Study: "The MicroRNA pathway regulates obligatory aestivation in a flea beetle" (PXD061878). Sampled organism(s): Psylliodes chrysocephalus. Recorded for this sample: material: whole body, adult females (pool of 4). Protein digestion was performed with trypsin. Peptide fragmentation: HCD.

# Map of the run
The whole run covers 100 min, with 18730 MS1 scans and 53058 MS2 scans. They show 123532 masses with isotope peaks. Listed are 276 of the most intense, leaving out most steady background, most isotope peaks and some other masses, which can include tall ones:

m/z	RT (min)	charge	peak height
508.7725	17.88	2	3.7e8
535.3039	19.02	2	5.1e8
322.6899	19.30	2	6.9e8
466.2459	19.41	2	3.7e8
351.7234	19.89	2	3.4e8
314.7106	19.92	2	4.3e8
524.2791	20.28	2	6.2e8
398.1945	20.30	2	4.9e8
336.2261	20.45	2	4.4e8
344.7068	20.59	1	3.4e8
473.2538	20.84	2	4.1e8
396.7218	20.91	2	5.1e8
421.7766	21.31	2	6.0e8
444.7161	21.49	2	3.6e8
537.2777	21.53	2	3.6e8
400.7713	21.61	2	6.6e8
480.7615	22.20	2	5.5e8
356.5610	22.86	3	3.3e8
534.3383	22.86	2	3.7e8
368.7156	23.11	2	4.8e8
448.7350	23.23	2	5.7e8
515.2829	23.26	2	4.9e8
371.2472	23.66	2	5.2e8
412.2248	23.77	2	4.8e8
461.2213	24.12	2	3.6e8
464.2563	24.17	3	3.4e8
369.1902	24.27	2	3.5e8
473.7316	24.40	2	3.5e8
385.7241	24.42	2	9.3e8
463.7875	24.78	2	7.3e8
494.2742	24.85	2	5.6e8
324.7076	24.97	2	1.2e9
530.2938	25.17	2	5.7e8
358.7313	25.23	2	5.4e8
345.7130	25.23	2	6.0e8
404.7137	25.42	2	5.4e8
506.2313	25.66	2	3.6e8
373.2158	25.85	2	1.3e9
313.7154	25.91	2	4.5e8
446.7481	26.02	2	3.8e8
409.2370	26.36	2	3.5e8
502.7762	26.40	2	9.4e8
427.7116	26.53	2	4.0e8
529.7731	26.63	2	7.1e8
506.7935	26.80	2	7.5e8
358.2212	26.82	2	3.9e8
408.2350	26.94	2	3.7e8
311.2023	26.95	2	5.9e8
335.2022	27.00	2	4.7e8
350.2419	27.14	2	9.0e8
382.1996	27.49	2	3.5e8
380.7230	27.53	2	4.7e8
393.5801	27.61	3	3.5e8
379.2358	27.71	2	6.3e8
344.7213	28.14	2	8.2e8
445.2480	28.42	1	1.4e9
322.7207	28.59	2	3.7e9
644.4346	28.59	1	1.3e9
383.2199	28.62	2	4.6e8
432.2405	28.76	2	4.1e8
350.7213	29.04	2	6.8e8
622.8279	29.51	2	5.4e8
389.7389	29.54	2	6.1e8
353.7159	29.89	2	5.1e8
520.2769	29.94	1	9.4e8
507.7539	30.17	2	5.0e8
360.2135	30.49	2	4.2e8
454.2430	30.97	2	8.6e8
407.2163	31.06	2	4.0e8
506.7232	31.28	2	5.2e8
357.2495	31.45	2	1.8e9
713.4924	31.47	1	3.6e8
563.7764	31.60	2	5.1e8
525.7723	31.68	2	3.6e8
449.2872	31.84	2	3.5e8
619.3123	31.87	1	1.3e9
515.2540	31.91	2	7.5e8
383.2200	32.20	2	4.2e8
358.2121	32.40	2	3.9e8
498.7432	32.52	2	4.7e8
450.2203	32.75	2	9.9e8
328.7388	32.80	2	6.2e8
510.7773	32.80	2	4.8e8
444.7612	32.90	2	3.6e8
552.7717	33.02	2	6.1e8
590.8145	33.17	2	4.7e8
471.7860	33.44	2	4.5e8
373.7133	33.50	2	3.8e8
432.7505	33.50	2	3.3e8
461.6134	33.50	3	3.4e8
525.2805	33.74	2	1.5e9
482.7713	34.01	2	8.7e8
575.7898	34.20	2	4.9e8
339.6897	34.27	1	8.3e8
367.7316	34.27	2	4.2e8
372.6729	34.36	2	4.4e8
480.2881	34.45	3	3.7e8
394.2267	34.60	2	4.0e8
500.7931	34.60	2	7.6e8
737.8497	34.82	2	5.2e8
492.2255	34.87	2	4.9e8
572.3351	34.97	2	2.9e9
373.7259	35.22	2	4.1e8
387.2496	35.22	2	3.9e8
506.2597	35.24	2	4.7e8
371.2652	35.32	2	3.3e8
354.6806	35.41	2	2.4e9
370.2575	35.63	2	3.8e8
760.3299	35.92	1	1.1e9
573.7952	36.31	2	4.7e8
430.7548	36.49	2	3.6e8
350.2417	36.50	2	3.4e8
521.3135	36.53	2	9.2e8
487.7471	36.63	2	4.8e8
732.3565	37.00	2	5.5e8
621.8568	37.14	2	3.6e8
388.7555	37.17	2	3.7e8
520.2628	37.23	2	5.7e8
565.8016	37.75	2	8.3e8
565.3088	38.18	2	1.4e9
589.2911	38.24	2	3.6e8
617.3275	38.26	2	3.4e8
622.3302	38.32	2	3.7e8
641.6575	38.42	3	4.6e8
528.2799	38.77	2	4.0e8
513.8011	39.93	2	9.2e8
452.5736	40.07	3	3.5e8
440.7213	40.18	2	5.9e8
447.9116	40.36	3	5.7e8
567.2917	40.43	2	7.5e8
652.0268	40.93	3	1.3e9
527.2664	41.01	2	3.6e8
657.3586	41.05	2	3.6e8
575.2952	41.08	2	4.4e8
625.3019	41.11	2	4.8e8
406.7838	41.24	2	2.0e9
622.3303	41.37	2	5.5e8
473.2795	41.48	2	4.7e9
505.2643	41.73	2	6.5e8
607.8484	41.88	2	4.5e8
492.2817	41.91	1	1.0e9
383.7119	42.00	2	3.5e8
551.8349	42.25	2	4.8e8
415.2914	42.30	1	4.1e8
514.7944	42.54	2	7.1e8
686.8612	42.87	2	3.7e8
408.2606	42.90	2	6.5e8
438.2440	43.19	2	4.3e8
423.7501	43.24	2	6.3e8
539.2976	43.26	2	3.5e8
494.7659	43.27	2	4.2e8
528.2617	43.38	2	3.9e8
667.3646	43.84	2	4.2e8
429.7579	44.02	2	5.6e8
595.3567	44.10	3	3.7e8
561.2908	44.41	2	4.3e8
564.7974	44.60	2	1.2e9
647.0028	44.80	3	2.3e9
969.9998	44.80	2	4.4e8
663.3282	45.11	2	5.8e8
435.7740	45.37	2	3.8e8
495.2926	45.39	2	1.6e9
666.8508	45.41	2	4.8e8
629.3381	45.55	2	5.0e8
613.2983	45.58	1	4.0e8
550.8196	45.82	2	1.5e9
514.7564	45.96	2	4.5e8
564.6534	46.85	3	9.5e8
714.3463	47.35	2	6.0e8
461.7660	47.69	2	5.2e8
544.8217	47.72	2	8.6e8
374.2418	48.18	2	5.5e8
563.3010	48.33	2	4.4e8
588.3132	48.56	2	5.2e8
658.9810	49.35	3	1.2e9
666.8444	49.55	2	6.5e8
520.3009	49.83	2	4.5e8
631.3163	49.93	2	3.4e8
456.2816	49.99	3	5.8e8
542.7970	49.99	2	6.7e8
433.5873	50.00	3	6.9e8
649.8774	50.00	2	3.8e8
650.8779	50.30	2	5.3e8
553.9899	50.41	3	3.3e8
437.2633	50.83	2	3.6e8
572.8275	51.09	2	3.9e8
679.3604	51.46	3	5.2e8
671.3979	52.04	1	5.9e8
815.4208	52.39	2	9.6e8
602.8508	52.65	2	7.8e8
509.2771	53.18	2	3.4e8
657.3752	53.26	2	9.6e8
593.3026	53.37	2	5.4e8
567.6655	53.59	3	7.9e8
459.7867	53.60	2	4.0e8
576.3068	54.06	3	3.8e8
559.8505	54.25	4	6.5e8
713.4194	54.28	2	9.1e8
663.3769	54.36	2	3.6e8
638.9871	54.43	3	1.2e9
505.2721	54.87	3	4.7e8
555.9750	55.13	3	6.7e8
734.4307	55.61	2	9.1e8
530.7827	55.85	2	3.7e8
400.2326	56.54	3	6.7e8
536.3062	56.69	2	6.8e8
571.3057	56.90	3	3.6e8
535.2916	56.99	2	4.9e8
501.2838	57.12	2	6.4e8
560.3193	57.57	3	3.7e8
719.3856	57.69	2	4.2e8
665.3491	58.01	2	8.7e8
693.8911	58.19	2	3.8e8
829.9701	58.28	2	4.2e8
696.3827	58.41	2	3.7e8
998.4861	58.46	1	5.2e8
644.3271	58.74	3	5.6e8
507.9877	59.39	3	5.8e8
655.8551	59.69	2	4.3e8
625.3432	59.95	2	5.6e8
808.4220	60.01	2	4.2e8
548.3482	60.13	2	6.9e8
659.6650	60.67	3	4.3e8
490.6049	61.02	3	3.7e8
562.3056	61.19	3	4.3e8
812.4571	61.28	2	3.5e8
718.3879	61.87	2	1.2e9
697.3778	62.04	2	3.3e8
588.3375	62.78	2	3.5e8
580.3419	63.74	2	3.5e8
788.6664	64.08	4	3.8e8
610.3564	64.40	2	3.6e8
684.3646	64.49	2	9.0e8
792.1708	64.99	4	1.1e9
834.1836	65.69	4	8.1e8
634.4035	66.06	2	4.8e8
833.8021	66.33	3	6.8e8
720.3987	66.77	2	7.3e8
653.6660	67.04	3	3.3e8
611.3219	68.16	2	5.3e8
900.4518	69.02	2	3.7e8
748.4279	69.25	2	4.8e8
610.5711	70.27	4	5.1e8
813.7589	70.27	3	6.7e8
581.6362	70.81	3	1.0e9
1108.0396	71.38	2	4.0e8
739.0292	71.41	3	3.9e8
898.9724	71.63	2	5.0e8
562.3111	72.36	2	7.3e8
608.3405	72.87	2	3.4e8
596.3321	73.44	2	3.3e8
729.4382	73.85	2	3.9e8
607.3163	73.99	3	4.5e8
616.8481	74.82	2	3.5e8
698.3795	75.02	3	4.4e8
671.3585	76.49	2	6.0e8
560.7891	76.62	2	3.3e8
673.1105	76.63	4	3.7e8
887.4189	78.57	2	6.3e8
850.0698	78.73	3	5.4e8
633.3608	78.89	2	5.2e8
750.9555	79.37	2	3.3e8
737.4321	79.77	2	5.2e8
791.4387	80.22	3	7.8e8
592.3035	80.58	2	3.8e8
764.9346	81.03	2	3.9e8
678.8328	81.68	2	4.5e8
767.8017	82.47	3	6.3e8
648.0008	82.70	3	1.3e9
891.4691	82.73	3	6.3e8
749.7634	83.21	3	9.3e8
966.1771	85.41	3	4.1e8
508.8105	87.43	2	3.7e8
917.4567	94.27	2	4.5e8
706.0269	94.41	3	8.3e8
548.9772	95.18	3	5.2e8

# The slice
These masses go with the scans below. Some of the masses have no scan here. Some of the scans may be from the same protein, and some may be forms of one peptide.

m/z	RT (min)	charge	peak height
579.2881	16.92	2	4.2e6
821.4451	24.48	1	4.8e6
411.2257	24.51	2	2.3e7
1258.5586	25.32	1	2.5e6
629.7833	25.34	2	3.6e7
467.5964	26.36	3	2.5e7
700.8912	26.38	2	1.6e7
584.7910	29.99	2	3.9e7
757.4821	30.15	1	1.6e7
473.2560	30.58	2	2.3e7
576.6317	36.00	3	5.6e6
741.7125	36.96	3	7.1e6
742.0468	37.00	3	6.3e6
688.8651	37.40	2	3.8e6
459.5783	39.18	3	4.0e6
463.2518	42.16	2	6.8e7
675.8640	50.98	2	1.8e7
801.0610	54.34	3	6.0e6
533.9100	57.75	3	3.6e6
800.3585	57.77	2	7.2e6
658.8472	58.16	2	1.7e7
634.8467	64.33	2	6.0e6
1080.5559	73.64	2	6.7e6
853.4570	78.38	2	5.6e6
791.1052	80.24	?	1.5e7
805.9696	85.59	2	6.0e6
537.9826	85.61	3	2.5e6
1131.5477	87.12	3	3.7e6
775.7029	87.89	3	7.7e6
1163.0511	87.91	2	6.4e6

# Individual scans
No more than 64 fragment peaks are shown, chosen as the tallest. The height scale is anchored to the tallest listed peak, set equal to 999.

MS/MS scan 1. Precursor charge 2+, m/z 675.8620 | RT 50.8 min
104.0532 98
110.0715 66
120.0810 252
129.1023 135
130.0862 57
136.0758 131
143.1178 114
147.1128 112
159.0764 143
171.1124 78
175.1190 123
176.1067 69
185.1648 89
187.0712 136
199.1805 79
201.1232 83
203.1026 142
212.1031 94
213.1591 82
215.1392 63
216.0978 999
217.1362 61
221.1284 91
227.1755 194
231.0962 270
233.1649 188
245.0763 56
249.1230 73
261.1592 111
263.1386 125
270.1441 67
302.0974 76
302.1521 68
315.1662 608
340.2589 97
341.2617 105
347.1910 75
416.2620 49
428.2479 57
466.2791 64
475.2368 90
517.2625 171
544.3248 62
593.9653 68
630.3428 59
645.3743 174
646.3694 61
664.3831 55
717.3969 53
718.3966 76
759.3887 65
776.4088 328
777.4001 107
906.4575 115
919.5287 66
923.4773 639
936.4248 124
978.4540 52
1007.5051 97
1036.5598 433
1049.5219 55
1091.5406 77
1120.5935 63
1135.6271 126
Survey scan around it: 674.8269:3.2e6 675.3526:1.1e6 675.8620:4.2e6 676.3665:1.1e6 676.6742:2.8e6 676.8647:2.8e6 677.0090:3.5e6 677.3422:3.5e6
Fragment assignments:
104.0532  immonium M
120.0810  immonium F
175.1190  y1
185.1648  int VL-CO
213.1591  int VL
216.0978  b2
233.1649  int LF-CO
261.1592  int LF
315.1662  b3
416.2620  y3
428.2479  b4
544.3248  y4
645.3743  y5
759.3887  y6-NH3
776.4088  y6
906.4575  y7-NH3
923.4773  y7
1036.5598  y8
1135.6271  y9
Suggested sequence: TNVLFMTQLQR
Assignment confidence: 99%
Alternatives: none
Source protein: Yellow-c (PSYICH_LOCUS15065, A0A9P0D719)

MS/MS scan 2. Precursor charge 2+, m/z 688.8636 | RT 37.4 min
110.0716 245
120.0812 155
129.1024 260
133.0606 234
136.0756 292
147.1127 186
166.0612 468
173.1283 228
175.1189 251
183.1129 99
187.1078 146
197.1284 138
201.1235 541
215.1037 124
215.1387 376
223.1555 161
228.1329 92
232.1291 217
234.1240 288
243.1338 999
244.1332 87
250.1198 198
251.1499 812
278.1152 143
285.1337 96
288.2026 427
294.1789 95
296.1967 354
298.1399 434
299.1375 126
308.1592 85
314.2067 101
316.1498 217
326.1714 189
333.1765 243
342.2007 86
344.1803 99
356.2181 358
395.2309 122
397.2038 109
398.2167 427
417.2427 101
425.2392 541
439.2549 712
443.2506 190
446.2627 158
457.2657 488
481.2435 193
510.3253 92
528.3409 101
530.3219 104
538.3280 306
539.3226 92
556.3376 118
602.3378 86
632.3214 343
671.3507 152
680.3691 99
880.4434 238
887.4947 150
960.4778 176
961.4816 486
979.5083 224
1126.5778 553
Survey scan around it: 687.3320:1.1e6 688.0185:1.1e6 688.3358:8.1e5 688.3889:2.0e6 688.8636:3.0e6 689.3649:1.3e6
Fragment assignments:
110.0716  immonium H
120.0812  immonium F
129.1024  y1-H2O
147.1127  y1
223.1555  a2
251.1499  b2
294.1789  y2
395.2309  y3
398.2167  b3
632.3214  y11^2+
680.3691  y6
880.4434  y8
979.5083  y9
1126.5778  y10
Suggested sequence: IHFVAEGEVTFK
Assignment confidence: 99%
Alternatives: none
Source protein: Heat shock protein 83 (PSYICH_LOCUS3744, A0A9P0CMD7)

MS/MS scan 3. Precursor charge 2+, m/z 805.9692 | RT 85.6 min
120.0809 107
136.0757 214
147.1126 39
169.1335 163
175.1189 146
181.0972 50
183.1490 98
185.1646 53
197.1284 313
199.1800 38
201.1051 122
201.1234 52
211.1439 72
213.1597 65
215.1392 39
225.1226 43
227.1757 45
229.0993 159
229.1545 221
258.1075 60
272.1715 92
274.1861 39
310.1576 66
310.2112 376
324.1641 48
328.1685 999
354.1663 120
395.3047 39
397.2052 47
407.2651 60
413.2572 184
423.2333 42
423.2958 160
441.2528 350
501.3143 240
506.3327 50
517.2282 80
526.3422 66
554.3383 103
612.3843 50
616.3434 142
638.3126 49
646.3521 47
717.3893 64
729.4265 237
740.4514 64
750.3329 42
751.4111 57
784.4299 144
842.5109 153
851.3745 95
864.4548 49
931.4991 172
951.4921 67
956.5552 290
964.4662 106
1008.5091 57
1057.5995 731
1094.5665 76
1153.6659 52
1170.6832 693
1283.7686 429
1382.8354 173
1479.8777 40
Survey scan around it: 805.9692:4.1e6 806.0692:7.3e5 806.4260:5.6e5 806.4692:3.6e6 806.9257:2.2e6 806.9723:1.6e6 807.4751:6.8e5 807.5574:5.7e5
Fragment assignments:
169.1335  int PV-CO
175.1189  y1
185.1646  int VI-CO
197.1284  int PV
199.1800  int IL-CO
201.1051  a2
213.1597  int VI
215.1392  int LT
227.1757  int IL
229.0993  b2
274.1861  y2
310.1576  b3-H2O
310.2112  int PVI
328.1685  b3
413.2572  a4
423.2958  int PVIL
441.2528  b4
501.3143  y4
526.3422  a5
554.3383  b5
616.3434  y5
729.4265  y6
740.4514  y13^2+
751.4111  b7-H2O
842.5109  y7
956.5552  y8
1057.5995  y9
1153.6659  y10-NH3
1170.6832  y10
1283.7686  y11
1382.8354  y12
1479.8777  y13
Suggested sequence: MPVILTNLIDNLVR
Assignment confidence: 99%
Alternatives: none
Source protein: Sugar phosphate phosphatase (PSYICH_LOCUS1359, A0A9P0CFI6)
Likely interfering peptide: SHVVSQLQELQQEVEPILTVITDEEVMK/4 at m/z 806.17, with y1 147.1126, b3 324.1641, b4 423.2333, y6 750.3329, y8 964.4662, b9 1008.5091

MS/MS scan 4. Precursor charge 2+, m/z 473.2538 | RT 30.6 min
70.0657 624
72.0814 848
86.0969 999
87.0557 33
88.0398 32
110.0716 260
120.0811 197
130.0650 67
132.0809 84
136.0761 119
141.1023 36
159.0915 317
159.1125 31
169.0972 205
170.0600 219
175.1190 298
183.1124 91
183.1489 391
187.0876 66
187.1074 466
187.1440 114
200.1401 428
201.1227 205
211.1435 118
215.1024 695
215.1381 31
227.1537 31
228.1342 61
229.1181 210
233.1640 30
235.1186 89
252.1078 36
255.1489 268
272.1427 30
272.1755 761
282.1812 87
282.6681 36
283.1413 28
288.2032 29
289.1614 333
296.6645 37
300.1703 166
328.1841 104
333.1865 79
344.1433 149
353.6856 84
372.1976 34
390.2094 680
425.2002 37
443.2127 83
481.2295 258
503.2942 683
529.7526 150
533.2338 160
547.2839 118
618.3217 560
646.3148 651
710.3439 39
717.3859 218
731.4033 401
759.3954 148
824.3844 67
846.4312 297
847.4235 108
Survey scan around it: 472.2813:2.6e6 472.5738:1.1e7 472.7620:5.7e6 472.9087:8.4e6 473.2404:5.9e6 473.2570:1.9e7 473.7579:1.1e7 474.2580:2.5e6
Fragment assignments:
72.0814  immonium V
86.0969  immonium L/I
88.0398  immonium D
175.1190  y1
187.1074  a2
201.1227  int DL-CO
215.1024  b2
229.1181  int DL
328.1841  b3
333.1865  y3
344.1433  int DLD
372.1976  y4-H2O
390.2094  y4
425.2002  b4-H2O
443.2127  b4
503.2942  y5
618.3217  y6
731.4033  y7
846.4312  y8
Suggested sequence: VDLDLGASR
Assignment confidence: 99%
Alternatives: none
Source protein: Heat shock protein 83 (PSYICH_LOCUS3744, A0A9P0CMD7)

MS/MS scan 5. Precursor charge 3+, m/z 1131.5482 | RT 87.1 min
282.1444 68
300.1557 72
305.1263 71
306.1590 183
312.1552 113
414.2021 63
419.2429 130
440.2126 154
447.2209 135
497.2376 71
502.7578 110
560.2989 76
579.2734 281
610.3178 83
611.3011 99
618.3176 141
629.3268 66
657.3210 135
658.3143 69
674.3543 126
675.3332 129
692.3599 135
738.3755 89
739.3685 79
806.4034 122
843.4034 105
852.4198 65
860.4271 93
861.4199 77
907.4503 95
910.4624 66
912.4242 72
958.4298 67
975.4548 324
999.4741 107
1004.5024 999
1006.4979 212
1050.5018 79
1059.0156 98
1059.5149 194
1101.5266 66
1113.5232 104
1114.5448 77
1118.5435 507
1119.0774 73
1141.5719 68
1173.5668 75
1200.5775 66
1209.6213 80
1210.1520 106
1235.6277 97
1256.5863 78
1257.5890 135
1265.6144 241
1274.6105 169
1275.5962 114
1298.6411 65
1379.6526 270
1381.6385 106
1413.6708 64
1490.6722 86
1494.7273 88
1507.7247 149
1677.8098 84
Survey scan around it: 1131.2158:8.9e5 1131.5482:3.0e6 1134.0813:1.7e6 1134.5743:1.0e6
Fragment assignments:
282.1444  int GEL-H2O
300.1557  int GEL
306.1590  y2
312.1552  int PVD
419.2429  y3
440.2126  int PVDQ
447.2209  b4
497.2376  int PVDQG
502.7578  y8^2+
560.2989  b5
579.2734  y4
610.3178  int PVDQGL
611.3011  int PTTPVD
657.3210  b6-NH3
674.3543  b6
675.3332  y5-NH3
692.3599  y5
806.4034  y6
843.4034  b7-NH3
860.4271  b7
907.4503  y7
958.4298  b8-NH3
975.4548  b8
1004.5024  y8
1050.5018  y18-NH3^2+
1059.0156  y18^2+
1059.5149  y18^2+ isotope
1101.5266  y9-NH3
1118.5435  y9
1173.5668  b10
1256.5863  b11-H2O
1257.5890  b11-NH3
1265.6144  y10
1274.6105  b11
1379.6526  y11
1490.6722  y12-NH3
1507.7247  y12
1677.8098  y14
Suggested sequence: LFGELNWDPTTPVDQGLQNFNPTNLC[+57.0215]IMR as its M+2 isotope
Assignment confidence: 98%
Alternatives: none
Source protein: Sugar phosphate phosphatase (PSYICH_LOCUS1359, A0A9P0CFI6)

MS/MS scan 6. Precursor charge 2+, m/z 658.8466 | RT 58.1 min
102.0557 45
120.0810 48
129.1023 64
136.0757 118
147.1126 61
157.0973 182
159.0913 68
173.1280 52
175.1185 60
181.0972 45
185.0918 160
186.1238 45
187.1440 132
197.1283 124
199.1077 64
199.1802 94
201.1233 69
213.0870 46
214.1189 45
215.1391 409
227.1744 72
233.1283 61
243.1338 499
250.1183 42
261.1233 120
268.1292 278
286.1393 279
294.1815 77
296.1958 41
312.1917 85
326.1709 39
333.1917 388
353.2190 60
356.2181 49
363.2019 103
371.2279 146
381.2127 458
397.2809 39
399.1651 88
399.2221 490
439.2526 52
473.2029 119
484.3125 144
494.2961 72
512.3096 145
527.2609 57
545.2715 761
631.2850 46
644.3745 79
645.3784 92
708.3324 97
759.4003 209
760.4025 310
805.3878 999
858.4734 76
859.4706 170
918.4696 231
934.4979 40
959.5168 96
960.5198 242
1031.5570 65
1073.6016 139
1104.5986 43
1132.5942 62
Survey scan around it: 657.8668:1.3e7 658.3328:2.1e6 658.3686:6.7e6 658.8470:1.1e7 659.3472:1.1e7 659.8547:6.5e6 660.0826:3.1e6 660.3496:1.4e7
Fragment assignments:
129.1023  y1-H2O
136.0757  immonium Y
147.1126  y1
157.0973  a2
159.0913  immonium W
181.0972  int PT-H2O
185.0918  b2
187.1440  int TL-CO
197.1283  int TL-H2O
199.1077  int PT
199.1802  int LI-CO
213.0870  int PD
215.1391  int TL
227.1744  int LI
233.1283  int PY-CO
261.1233  int PY
268.1292  b3-H2O
286.1393  b3
294.1815  int PTL-H2O
312.1917  int PTL
333.1917  y2
371.2279  a4
381.2127  b4-H2O
399.1651  int PDW
399.2221  b4
473.2029  int PYPD
484.3125  a5
494.2961  b5-H2O
512.3096  b5
527.2609  y4-H2O
545.2715  y4
708.3324  y5
805.3878  y6
918.4696  y7
1031.5570  y8
1132.5942  y9
Suggested sequence: SPTLIPYPDWK
Assignment confidence: 99%
Alternatives: none
Source protein: Yellow-c (PSYICH_LOCUS15065, A0A9P0D719)

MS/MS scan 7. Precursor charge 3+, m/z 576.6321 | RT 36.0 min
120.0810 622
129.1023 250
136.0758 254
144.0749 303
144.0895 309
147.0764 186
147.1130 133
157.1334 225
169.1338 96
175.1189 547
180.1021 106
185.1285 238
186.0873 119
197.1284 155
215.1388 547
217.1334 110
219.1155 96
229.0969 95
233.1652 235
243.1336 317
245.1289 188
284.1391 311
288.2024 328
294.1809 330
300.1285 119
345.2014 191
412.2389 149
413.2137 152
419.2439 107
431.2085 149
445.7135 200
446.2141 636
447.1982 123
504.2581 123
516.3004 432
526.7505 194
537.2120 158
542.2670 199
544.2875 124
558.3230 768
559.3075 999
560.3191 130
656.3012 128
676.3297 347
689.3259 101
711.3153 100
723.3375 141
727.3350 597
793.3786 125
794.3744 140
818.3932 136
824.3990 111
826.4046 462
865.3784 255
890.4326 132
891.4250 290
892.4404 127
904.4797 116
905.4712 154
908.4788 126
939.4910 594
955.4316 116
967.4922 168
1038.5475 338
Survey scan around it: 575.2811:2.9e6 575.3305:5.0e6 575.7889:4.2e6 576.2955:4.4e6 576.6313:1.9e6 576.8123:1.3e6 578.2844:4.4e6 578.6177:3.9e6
Fragment assignments:
120.0810  immonium F
129.1023  y1-H2O
147.1130  y1
215.1388  a2
243.1336  b2
300.1285  int ANN
413.2137  y3
447.1982  int ANNF
656.3012  y5
689.3259  b6
727.3350  y6
826.4046  y7
939.4910  y8
1038.5475  y9
Suggested sequence: LEANNFVLVAQDHEK as its M+1 isotope
Assignment confidence: 99%
Alternatives: none
Source protein: Yellow-c (PSYICH_LOCUS15065, A0A9P0D719)

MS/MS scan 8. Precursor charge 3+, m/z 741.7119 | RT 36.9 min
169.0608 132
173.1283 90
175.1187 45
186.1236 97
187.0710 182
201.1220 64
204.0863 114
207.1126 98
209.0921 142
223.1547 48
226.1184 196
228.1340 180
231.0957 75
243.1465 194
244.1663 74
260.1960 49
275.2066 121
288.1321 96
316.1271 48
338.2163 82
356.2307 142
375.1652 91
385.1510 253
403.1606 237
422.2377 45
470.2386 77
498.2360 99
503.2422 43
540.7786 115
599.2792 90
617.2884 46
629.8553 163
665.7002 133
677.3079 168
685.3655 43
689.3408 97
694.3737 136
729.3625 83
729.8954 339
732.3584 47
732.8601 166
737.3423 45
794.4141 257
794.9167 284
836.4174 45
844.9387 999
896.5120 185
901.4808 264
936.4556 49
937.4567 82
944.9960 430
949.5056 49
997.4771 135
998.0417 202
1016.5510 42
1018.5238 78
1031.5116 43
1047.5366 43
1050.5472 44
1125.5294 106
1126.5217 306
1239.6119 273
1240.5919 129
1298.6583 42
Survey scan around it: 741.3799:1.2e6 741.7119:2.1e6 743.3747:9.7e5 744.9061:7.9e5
Fragment assignments:
169.0608  b2-H2O
173.1283  int SL-CO
186.1236  int GK
187.0710  b2
201.1220  int SL
231.0957  int TE
243.1465  int GGK
275.2066  y2
316.1271  b3-H2O
403.1606  b4-H2O
617.2884  b6-H2O
629.8553  y11^2+
685.3655  y12-H2O^2+
694.3737  y12^2+
729.8954  y13^2+
794.4141  y14^2+
794.9167  y14^2+ isotope
836.4174  y15-NH3^2+
844.9387  y15^2+
901.4808  y16^2+
944.9960  y17^2+
1018.5238  y18^2+
Suggested sequence: EGFSLTEAEGGKEQLEELKK as its M+1 isotope
Assignment confidence: 99%
Alternatives: none
Source protein: Heat shock protein 83 (PSYICH_LOCUS3744, A0A9P0CMD7)

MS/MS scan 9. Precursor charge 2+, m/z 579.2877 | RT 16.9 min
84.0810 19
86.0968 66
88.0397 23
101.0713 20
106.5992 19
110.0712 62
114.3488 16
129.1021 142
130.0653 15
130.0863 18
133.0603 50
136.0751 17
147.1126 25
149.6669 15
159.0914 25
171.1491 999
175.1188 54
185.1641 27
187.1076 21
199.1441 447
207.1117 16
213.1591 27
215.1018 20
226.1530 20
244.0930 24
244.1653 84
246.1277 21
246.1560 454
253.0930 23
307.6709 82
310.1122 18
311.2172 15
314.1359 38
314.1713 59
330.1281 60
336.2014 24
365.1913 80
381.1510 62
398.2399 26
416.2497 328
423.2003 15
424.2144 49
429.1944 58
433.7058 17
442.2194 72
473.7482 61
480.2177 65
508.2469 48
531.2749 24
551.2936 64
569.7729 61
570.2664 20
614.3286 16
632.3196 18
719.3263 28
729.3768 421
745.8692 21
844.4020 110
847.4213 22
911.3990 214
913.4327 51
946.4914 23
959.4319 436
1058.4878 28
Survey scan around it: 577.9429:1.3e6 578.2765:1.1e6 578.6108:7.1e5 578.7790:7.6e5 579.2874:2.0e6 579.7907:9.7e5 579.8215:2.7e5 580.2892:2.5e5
Fragment assignments:
84.0810  immonium K-NH3
88.0397  immonium D
129.1021  y1-H2O
130.0863  y1-NH3
147.1126  y1
171.1491  a2
187.1076  int VD-CO
199.1441  b2
215.1018  int VD
314.1359  int DPT
314.1713  b3
330.1281  int VDD
365.1913  y7^2+
398.2399  y4-H2O
416.2497  y4
429.1944  b4
480.2177  y9^2+
531.2749  y5
632.3196  y6
729.3768  y7
844.4020  y8
959.4319  y9
1058.4878  y10
Suggested sequence: VVDDPTDPTAK
Assignment confidence: 99%
Alternatives: none
Source protein: Heat shock protein 83 (PSYICH_LOCUS3744, A0A9P0CMD7)

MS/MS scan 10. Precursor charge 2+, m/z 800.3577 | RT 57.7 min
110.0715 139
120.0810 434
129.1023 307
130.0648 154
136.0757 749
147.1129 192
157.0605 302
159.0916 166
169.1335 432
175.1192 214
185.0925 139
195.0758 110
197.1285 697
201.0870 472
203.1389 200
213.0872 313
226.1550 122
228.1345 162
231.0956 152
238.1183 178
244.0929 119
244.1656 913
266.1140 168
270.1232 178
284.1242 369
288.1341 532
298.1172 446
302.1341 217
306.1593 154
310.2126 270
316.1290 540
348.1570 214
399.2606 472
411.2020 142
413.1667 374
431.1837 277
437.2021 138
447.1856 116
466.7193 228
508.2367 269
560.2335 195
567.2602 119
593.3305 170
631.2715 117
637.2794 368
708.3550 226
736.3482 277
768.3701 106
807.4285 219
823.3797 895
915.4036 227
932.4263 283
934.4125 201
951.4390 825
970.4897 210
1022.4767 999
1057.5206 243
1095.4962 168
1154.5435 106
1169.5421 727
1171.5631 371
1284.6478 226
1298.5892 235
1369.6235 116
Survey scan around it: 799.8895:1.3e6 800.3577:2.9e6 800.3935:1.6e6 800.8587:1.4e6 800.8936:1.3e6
Fragment assignments:
120.0810  immonium F
175.1192  y1
201.0870  int AE
213.0872  b2-H2O
231.0956  b2
284.1242  b3-H2O
302.1341  b3
306.1593  y2
348.1570  int AEF
413.1667  b4-H2O
437.2021  y3
508.2367  y4
560.2335  b5-H2O
631.2715  b6-H2O
637.2794  y5
736.3482  y6
823.3797  y7
934.4125  y8-NH3
951.4390  y8
1022.4767  y9
1169.5421  y10
1298.5892  y11
1369.6235  y12
Suggested sequence: ETAEFAQSVEAMMR
Assignment confidence: 99%
Alternatives: none
Source protein: Heat shock protein 83 (PSYICH_LOCUS3744, A0A9P0CMD7)

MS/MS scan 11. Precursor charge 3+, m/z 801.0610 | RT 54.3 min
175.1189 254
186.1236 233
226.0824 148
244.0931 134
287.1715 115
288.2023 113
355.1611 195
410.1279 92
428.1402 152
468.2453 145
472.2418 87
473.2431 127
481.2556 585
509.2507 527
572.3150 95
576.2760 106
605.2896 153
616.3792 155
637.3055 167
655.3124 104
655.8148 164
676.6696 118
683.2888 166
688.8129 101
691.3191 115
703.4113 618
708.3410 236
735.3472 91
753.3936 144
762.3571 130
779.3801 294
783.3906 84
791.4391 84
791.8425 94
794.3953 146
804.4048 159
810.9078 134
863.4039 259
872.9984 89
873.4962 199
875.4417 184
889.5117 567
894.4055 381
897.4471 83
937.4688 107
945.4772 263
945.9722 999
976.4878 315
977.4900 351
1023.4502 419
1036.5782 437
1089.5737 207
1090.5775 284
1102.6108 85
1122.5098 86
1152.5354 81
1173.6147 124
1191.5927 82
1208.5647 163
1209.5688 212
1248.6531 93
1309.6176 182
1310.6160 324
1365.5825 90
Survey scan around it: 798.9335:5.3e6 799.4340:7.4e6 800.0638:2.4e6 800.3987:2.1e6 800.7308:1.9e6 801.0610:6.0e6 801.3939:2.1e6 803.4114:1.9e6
Fragment assignments:
175.1189  y1
288.2023  y2
616.3792  y5
691.3191  b6
703.4113  y6
791.8425  b14-NH3^2+
804.4048  b7
875.4417  b8
889.5117  y8
1036.5782  y9
1122.5098  b10
1365.5825  b12
Suggested sequence: TAYFHALASC[+57.0215]NEFSVSTQVLR
Assignment confidence: 99%
Alternatives: none
Source protein: Yellow-c (PSYICH_LOCUS15065, A0A9P0D719)

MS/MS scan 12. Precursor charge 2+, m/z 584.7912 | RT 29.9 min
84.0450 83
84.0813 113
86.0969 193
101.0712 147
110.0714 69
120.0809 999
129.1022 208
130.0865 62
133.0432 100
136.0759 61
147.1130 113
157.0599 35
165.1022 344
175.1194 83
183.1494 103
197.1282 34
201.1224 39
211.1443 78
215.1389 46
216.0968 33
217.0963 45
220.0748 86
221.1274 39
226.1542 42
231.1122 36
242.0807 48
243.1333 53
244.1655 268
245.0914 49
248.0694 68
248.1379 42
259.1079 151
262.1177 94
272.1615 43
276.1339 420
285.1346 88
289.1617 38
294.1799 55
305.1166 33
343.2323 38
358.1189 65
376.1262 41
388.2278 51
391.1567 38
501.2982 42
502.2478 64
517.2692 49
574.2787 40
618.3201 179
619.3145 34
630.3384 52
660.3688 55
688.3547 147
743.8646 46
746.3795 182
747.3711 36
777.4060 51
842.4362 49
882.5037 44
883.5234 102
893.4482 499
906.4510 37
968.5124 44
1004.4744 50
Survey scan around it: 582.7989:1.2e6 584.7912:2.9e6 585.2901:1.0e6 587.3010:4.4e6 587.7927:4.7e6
Fragment assignments:
84.0450  immonium E-H2O
101.0712  immonium Q
120.0809  immonium F
175.1194  y1
248.1379  a2
259.1079  b2-NH3
276.1339  b2
289.1617  y2
388.2278  y3
502.2478  y8-H2O^2+
517.2692  y4
618.3201  y5
746.3795  y6
893.4482  y7
1004.4744  y8-NH3
Suggested sequence: FQFQTEVNR
Assignment confidence: 99%
Alternatives: none
Source protein: Heat shock protein 83 (PSYICH_LOCUS3744, A0A9P0CMD7)

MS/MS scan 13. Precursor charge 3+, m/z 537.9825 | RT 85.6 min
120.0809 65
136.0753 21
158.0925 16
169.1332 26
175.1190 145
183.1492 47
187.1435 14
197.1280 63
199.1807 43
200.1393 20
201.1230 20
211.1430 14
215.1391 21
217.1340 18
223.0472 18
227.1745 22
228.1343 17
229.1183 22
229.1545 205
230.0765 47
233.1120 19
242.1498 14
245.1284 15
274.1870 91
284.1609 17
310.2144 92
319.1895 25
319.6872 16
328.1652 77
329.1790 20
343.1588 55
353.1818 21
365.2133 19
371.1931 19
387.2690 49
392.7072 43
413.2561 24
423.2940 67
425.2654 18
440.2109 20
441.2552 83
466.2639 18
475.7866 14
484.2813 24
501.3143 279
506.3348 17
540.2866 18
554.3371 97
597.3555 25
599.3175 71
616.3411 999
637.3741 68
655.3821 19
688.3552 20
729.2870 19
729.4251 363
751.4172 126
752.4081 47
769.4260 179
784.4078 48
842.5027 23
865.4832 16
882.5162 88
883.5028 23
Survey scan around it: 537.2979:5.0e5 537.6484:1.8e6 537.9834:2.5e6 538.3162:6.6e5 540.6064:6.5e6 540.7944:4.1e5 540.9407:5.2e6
Fragment assignments:
158.0925  y1-NH3
169.1332  int PV-CO
175.1190  y1
187.1435  int LT-CO
197.1280  int PV
199.1807  int IL-CO
200.1393  int NL-CO
201.1230  int ID-CO
215.1391  int LT
227.1745  int IL
228.1343  int NL
229.1183  int ID
230.0765  int DN
274.1870  y2
310.2144  int PVI
328.1652  b3
329.1790  int LTN
343.1588  int IDN
365.2133  y6^2+
387.2690  y3
413.2561  a4
423.2940  int PVIL
441.2552  b4
484.2813  y4-NH3
501.3143  y4
554.3371  b5
599.3175  y5-NH3
616.3411  y5
637.3741  b6-H2O
655.3821  b6
729.4251  y6
751.4172  b7-H2O
752.4081  b7-NH3
769.4260  b7
842.5027  y7
865.4832  b8-NH3
882.5162  b8
Suggested sequence: MPVILTNLIDNLVR as its M+1 isotope
Assignment confidence: 99%
Alternatives: none
Source protein: Sugar phosphate phosphatase (PSYICH_LOCUS1359, A0A9P0CFI6)

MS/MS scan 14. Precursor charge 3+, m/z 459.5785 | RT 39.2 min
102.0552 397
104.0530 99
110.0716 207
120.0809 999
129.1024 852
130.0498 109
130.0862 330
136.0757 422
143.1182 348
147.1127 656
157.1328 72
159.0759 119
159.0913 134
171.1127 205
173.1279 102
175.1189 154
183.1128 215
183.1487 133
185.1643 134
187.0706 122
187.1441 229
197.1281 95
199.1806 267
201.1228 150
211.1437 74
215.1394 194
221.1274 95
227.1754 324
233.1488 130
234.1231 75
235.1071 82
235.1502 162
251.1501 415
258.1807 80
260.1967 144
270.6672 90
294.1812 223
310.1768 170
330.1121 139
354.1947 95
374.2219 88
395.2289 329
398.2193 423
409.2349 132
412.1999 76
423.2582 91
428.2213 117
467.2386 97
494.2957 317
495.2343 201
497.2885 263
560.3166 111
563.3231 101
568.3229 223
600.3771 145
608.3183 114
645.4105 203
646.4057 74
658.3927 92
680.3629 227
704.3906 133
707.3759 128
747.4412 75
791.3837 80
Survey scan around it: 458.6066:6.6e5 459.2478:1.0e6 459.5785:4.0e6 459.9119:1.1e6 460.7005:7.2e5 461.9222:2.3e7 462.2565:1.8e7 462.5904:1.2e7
The same neutral mass as scan 2, at another charge, but 2 min later. The peaks in common include scan 2's b2, b3, y1, y2, y3 and y6.
Fragment assignments:
102.0552  immonium E
110.0716  immonium H
120.0809  immonium F
129.1024  y1-H2O
130.0862  y1-NH3
147.1127  y1
251.1501  b2
294.1812  y2
395.2289  y3
398.2193  b3
494.2957  y4
497.2885  b4
568.3229  b5
680.3629  y6
791.3837  y7-H2O
Suggested sequence: IHFVAEGEVTFK
Assignment confidence: 99%
Alternatives: none
Source protein: Heat shock protein 83 (PSYICH_LOCUS3744, A0A9P0CMD7)

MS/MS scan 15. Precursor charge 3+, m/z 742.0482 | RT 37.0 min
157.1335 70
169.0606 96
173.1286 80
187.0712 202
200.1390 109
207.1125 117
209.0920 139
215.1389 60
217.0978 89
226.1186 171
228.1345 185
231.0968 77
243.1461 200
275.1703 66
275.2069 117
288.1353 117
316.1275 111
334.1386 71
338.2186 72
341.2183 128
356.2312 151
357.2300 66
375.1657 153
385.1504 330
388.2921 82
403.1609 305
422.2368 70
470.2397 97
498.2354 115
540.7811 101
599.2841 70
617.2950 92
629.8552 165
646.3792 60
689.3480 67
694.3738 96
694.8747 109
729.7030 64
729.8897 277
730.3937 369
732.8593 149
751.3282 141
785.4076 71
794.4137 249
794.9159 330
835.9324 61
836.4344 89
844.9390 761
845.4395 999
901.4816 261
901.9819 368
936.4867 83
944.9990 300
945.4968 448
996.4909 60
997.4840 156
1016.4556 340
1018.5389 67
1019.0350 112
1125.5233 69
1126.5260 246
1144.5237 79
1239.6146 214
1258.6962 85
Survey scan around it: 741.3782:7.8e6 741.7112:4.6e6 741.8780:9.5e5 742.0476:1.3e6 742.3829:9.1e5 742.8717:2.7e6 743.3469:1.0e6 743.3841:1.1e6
Fragment assignments:
169.0606  b2-H2O
187.0712  b2
243.1461  int GGK
275.2069  y2
316.1275  b3-H2O
334.1386  b3
388.2921  y3
403.1609  b4-H2O
617.2950  b6-H2O
629.8552  y11^2+
646.3792  y5
694.3738  y12^2+
694.8747  y12^2+ isotope
729.8897  y13^2+
730.3937  y13^2+ isotope
785.4076  y14-H2O^2+
794.4137  y14^2+
794.9159  y14^2+ isotope
835.9324  y15-H2O^2+
836.4344  y15-NH3^2+
844.9390  y15^2+
845.4395  y15^2+ isotope
901.4816  y16^2+
901.9819  y16^2+ isotope
936.4867  y17-NH3^2+
944.9990  y17^2+
945.4968  y17^2+ isotope
1018.5389  y18^2+
1019.0350  y18^2+ isotope
1258.6962  y11
Suggested sequence: EGFSLTEAEGGKEQLEELKK as its M+2 isotope
Assignment confidence: 99%
Alternatives: none
Source protein: Heat shock protein 83 (PSYICH_LOCUS3744, A0A9P0CMD7)

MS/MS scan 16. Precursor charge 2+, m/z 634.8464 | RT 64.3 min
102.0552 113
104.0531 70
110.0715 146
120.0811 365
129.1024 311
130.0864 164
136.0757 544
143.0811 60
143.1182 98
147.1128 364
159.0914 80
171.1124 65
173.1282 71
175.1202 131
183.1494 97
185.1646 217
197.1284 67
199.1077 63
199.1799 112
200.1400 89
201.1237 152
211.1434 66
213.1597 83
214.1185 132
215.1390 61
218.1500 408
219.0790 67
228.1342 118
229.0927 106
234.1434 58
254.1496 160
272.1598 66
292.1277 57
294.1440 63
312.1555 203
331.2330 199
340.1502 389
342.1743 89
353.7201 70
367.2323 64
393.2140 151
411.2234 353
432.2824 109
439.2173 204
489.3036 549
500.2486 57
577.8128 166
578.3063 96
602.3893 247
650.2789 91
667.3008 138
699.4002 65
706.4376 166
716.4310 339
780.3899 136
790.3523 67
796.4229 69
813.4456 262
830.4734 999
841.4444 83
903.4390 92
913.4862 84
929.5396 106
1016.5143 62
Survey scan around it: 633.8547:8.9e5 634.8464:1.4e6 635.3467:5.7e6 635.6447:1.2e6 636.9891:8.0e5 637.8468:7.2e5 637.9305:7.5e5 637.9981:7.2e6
Fragment assignments:
129.1024  y1-H2O
130.0864  y1-NH3
143.1182  int LG-CO
147.1128  y1
171.1124  int LG
185.1646  int LV-CO
197.1284  int TI-H2O
200.1400  y2-H2O
201.1237  y2-NH3
213.1597  int LV
214.1185  int VN
215.1390  int TI
218.1500  y2
228.1342  int NL
229.0927  int NN
254.1496  int LGT-H2O
272.1598  int LGT
312.1555  a3
331.2330  y3
340.1502  b3
411.2234  a4
432.2824  y4
439.2173  b4
489.3036  y5
602.3893  y6
650.2789  b6-NH3
667.3008  b6
699.4002  y7-NH3
716.4310  y7
780.3899  b7
813.4456  y8-NH3
830.4734  y8
929.5396  y9
Suggested sequence: [-17.0265]-QDLVNNLGTIAK
Assignment confidence: 99%
Alternatives: none
Source protein: Heat shock protein 83 (PSYICH_LOCUS3744, A0A9P0CMD7)

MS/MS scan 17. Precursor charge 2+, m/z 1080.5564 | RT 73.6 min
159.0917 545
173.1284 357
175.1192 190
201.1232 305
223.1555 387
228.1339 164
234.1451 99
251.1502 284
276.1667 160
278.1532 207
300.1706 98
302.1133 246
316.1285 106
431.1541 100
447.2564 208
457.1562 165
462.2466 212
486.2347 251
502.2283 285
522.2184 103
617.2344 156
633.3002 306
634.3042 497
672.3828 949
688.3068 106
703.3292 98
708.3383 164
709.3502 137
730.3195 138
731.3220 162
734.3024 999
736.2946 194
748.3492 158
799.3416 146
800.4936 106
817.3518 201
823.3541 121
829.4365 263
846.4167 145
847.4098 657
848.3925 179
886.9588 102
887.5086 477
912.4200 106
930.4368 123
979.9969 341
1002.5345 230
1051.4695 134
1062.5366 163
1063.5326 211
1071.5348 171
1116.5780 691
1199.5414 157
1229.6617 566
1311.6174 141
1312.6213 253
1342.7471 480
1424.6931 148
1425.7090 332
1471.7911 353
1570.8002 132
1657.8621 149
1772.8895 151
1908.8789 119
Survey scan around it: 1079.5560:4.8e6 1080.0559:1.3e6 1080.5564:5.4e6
Fragment assignments:
159.0917  immonium W
173.1284  a2
175.1192  y1
201.1232  b2
228.1339  int LN
276.1667  y2
300.1706  int IW
302.1133  int WD
316.1285  int WE
431.1541  int DWE
462.2466  y3
502.2283  b4
617.2344  int WDWE
672.3828  y5
688.3068  b5
799.3416  b6-H2O
817.3518  b6
829.4365  y13^2+
886.9588  y14^2+
887.5086  y7
912.4200  b7-H2O
930.4368  b7
979.9969  y15^2+
1002.5345  y8
1071.5348  prec-NH3^2+
1116.5780  y9
1229.6617  y10
1342.7471  y11
1471.7911  y12
1657.8621  y13
1772.8895  y14
Suggested sequence: TVWDWELLNDSKPIWTR as its M+1 isotope
Assignment confidence: 99%
Alternatives: none
Source protein: Heat shock protein 83 (PSYICH_LOCUS3744, A0A9P0CMD7)

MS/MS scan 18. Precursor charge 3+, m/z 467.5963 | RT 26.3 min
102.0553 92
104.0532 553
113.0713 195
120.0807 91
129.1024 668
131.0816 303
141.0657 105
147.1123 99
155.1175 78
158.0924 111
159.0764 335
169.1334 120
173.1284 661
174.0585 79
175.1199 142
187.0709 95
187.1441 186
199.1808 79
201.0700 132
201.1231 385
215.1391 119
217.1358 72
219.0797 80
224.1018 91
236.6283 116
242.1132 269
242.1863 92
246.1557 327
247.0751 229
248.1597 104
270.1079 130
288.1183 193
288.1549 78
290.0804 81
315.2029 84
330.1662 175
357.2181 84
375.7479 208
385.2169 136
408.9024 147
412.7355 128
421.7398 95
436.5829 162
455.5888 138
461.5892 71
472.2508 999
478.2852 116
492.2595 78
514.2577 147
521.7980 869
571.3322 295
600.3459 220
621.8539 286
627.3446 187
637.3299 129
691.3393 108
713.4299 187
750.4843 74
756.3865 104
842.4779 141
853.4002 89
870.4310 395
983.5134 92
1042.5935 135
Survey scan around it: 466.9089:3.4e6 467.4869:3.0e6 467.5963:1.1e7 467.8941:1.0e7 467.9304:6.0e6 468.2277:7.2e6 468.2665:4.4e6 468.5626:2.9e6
Fragment assignments:
102.0553  immonium E
131.0816  a2
141.0657  b2-H2O
158.0924  y1-NH3
159.0764  b2
173.1284  int TV-CO
175.1199  y1
201.1231  int TV
236.6283  y4^2+
242.1132  b3-H2O
242.1863  int LK
246.1557  y2
288.1549  int TVS
330.1662  int SLE
357.2181  y6^2+
412.7355  y7-H2O^2+
421.7398  y7^2+
461.5892  prec-H2O^3+
472.2508  y4
478.2852  y8^2+
521.7980  y9^2+
571.3322  y10^2+
600.3459  y5
621.8539  y11^2+
713.4299  y6
842.4779  y7
1042.5935  y9
Suggested sequence: GTTVSLELKPEAR
Assignment confidence: 99%
Alternatives: none
Source protein: Heat shock protein 83 (PSYICH_LOCUS3744, A0A9P0CMD7)

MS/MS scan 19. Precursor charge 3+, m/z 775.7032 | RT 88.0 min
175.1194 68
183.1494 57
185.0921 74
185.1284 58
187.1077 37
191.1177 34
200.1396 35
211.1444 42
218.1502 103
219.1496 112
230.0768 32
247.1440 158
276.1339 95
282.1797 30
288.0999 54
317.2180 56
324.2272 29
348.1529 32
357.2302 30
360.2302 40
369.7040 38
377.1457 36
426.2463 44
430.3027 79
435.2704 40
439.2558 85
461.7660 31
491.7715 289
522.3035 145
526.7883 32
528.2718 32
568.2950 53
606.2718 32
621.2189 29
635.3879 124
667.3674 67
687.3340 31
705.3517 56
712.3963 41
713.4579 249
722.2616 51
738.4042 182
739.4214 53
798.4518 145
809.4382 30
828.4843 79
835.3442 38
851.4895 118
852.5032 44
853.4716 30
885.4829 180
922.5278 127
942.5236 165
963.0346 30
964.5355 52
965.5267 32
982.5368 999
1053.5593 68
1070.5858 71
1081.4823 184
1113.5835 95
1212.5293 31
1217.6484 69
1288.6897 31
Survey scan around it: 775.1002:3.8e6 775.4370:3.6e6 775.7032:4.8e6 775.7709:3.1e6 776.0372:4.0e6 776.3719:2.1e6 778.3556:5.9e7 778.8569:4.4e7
Fragment assignments:
175.1194  y1
185.0921  int PS
219.1496  a2
230.0768  int ND
247.1440  b2
348.1529  int PSY
360.2302  b3
377.1457  int FND
435.2704  y3
491.7715  y8^2+
522.3035  y4
635.3879  y5
687.3340  b6-H2O
705.3517  b6
798.4518  y6
885.4829  y7
964.5355  y8-H2O
982.5368  y8
1081.4823  b9
1113.5835  y9
1212.5293  b10
Suggested sequence: VFITDEFNDMMPSYLSFIR
Assignment confidence: 99%
Alternatives: none
Source protein: Heat shock protein 83 (PSYICH_LOCUS3744, A0A9P0CMD7)

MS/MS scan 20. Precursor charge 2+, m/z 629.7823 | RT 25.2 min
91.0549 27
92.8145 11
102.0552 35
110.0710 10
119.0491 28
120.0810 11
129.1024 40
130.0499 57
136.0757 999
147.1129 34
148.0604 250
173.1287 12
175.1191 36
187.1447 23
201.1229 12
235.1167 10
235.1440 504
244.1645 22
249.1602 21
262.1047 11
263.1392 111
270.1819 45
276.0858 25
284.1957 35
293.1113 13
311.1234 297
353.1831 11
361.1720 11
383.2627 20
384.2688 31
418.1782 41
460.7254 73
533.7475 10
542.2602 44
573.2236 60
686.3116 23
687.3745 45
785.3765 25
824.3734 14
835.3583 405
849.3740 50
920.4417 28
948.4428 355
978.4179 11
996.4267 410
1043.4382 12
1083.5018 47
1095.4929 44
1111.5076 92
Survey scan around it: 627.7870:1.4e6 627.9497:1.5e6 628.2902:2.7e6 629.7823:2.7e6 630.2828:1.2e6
Fragment assignments:
102.0552  immonium E
130.0499  y1-H2O
136.0757  immonium Y
148.0604  y1
235.1440  a2
263.1392  b2
293.1113  y2-H2O
311.1234  y2
418.1782  b7^2+
824.3734  y6
835.3583  b7
920.4417  a8
948.4428  b8
978.4179  y8-H2O
996.4267  y8
1095.4929  y9
1111.5076  b9
Suggested sequence: YVGDREDIYE
Assignment confidence: 99%
Alternatives: none
Source protein: Acyl carrier protein (PSYICH_LOCUS10494, A0A9P0D144)

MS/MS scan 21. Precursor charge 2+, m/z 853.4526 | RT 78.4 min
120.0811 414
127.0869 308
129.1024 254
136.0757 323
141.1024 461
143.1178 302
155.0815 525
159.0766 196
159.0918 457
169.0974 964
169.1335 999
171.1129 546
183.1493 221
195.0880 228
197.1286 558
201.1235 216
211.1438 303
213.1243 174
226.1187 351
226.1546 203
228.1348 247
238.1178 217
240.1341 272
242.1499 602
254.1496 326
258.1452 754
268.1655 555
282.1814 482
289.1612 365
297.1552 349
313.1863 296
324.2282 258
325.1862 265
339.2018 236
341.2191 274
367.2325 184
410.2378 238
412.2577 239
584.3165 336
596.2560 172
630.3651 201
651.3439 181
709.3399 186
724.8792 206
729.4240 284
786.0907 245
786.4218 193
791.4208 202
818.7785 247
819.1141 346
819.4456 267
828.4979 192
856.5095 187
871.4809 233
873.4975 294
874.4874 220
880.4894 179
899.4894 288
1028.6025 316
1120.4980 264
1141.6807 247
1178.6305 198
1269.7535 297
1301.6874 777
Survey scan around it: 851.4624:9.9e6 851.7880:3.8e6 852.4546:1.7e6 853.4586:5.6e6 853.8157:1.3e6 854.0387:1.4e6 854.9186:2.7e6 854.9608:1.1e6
Fragment assignments:
120.0811  immonium F
159.0766  b2
240.1341  b3-H2O
258.1452  b3
289.1612  y2
630.3651  y5
651.3439  y11^2+
724.8792  y12^2+
729.4240  y6
828.4979  y7
1301.6874  y11
Suggested sequence: TGVFPDNFVVLIDNR
Assignment confidence: 90%
Alternatives: none
Source protein: SH3 domain-containing protein (PSYICH_LOCUS39, A0A9P0G6B1)

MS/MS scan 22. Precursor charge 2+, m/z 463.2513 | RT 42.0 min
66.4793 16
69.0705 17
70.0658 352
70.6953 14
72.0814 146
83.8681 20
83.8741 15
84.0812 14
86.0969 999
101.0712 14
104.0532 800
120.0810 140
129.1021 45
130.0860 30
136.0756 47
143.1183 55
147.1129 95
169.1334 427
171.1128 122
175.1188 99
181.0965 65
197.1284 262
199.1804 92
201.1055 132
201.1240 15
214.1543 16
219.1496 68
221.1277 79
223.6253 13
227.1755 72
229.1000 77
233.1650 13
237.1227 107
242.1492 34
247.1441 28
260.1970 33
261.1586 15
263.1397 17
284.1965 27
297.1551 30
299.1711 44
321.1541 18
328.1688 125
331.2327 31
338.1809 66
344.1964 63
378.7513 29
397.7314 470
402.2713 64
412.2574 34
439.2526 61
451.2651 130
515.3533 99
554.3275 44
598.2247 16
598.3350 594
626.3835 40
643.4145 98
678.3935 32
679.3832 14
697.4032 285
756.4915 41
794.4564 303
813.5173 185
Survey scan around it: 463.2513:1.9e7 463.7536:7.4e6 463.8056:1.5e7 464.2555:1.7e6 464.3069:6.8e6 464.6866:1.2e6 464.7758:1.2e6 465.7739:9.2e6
Fragment assignments:
70.0658  immonium P
72.0814  immonium V
86.0969  immonium L/I
104.0532  immonium M
120.0810  immonium F
136.0756  immonium Y
169.1334  int PV-CO
175.1188  y1
197.1284  int PV
201.1055  a2
219.1496  int VF-CO
229.1000  b2
233.1650  int FI-CO
247.1441  int VF
261.1586  int FI
321.1541  y2-NH3
328.1688  b3
338.1809  y2
344.1964  int PVF
397.7314  y6^2+
451.2651  y3
598.3350  y4
697.4032  y5
794.4564  y6
Suggested sequence: MPVFIYR
Assignment confidence: 99%
Alternatives: none
Source protein: Yellow-c (PSYICH_LOCUS15065, A0A9P0D719)
Likely interfering peptide: IGLQIAAIK/2 at m/z 463.81, with y1 147.1129, b2 171.1128, y2 260.1970, b3 284.1965, y3 331.2327, y4 402.2713, b4 412.2574, y5 515.3533, y6 643.4145, y8 813.5173

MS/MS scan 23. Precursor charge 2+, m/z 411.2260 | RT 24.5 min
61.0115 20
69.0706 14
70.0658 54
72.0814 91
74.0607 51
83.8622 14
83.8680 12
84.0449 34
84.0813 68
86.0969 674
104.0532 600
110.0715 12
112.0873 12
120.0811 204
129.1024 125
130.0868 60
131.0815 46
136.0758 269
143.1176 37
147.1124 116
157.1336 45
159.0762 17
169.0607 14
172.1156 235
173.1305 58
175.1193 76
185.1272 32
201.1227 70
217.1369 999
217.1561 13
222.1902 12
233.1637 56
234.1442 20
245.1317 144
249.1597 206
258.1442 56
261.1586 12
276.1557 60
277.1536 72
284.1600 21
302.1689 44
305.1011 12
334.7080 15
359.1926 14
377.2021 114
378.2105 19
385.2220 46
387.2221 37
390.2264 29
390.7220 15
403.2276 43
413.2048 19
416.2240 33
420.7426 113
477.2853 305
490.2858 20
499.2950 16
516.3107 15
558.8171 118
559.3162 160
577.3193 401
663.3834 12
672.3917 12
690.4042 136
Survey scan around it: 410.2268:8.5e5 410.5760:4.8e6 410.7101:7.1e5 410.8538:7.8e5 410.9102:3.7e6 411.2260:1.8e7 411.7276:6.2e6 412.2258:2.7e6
Fragment assignments:
74.0607  immonium T
84.0449  immonium E-H2O
84.0813  immonium K-NH3
86.0969  immonium L/I
104.0532  immonium M
129.1024  y1-H2O
130.0868  y1-NH3
147.1124  y1
201.1227  int LS
217.1369  a2
245.1317  b2
258.1442  y2-H2O
276.1557  y2
284.1600  int SLT-H2O
302.1689  int SLT
359.1926  y3-H2O
377.2021  y3
490.2858  y4
577.3193  y5
672.3917  y6-H2O
690.4042  y6
Suggested sequence: MLSLTEK
Assignment confidence: 99%
Alternatives: none
Source protein: Heat shock protein 83 (PSYICH_LOCUS3744, A0A9P0CMD7)

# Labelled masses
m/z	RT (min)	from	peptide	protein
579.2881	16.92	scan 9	VVDDPTDPTAK	Heat shock protein 83 (A0A9P0CMD7)
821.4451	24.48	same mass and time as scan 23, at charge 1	MLSLTEK	Heat shock protein 83 (A0A9P0CMD7)
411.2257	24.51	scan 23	MLSLTEK	Heat shock protein 83 (A0A9P0CMD7)
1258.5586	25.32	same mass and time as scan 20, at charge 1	YVGDREDIYE	Acyl carrier protein (A0A9P0D144)
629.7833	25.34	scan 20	YVGDREDIYE	Acyl carrier protein (A0A9P0D144)
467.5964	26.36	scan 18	GTTVSLELKPEAR	Heat shock protein 83 (A0A9P0CMD7)
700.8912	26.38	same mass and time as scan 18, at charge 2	GTTVSLELKPEAR	Heat shock protein 83 (A0A9P0CMD7)
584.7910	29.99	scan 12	FQFQTEVNR	Heat shock protein 83 (A0A9P0CMD7)
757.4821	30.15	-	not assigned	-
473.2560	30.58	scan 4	VDLDLGASR	Heat shock protein 83 (A0A9P0CMD7)
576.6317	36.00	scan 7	LEANNFVLVAQDHEK as its M+1 isotope	Yellow-c (A0A9P0D719)
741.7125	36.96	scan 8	EGFSLTEAEGGKEQLEELKK as its M+1 isotope	Heat shock protein 83 (A0A9P0CMD7)
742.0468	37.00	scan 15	EGFSLTEAEGGKEQLEELKK as its M+2 isotope	Heat shock protein 83 (A0A9P0CMD7)
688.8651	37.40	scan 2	IHFVAEGEVTFK	Heat shock protein 83 (A0A9P0CMD7)
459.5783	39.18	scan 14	IHFVAEGEVTFK	Heat shock protein 83 (A0A9P0CMD7)
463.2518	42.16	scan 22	MPVFIYR	Yellow-c (A0A9P0D719)
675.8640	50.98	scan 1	TNVLFMTQLQR	Yellow-c (A0A9P0D719)
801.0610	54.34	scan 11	TAYFHALASC[+57.0215]NEFSVSTQVLR	Yellow-c (A0A9P0D719)
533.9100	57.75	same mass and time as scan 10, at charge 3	ETAEFAQSVEAMMR	Heat shock protein 83 (A0A9P0CMD7)
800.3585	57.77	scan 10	ETAEFAQSVEAMMR	Heat shock protein 83 (A0A9P0CMD7)
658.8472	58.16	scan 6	SPTLIPYPDWK	Yellow-c (A0A9P0D719)
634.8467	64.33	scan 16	[-17.0265]-QDLVNNLGTIAK	Heat shock protein 83 (A0A9P0CMD7)
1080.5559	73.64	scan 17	TVWDWELLNDSKPIWTR as its M+1 isotope	Heat shock protein 83 (A0A9P0CMD7)
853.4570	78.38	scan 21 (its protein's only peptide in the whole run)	TGVFPDNFVVLIDNR	SH3 domain-containing protein (A0A9P0G6B1) (rests on one peptide)
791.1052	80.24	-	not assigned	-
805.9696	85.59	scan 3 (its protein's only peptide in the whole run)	MPVILTNLIDNLVR	Sugar phosphate phosphatase (A0A9P0CFI6) (rests on one peptide)
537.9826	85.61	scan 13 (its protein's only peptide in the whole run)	MPVILTNLIDNLVR as its M+1 isotope	Sugar phosphate phosphatase (A0A9P0CFI6) (rests on one peptide)
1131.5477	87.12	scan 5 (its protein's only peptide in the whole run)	LFGELNWDPTTPVDQGLQNFNPTNLC[+57.0215]IMR as its M+2 isotope	Sugar phosphate phosphatase (A0A9P0CFI6) (rests on one peptide)
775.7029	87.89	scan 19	VFITDEFNDMMPSYLSFIR	Heat shock protein 83 (A0A9P0CMD7)
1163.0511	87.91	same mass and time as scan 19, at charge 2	VFITDEFNDMMPSYLSFIR	Heat shock protein 83 (A0A9P0CMD7)

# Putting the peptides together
- Scans 1, 6, 7, 11 and 22: 5 peptides of Yellow-c (PSYICH_LOCUS15065, A0A9P0D719). These scans cover residues 91-101, 263-283, 318-328, 340-354 and 376-382 of its 409 residues.
- Scans 2, 4, 8, 9, 10, 12, 14, 15, 16, 17, 18, 19 and 23: 11 peptides of Heat shock protein 83 (PSYICH_LOCUS3744, A0A9P0CMD7). These scans cover residues 31-39, 76-84, 117-123, 157-168, 243-255, 328-344, 372-383, 414-432, 590-609, 697-707 and 727-740 of its 782 residues.
- Scans 3, 5 and 13: 2 peptides of Sugar phosphate phosphatase (PSYICH_LOCUS1359, A0A9P0CFI6). These scans cover residues 49-62 and 385-413 of its 457 residues.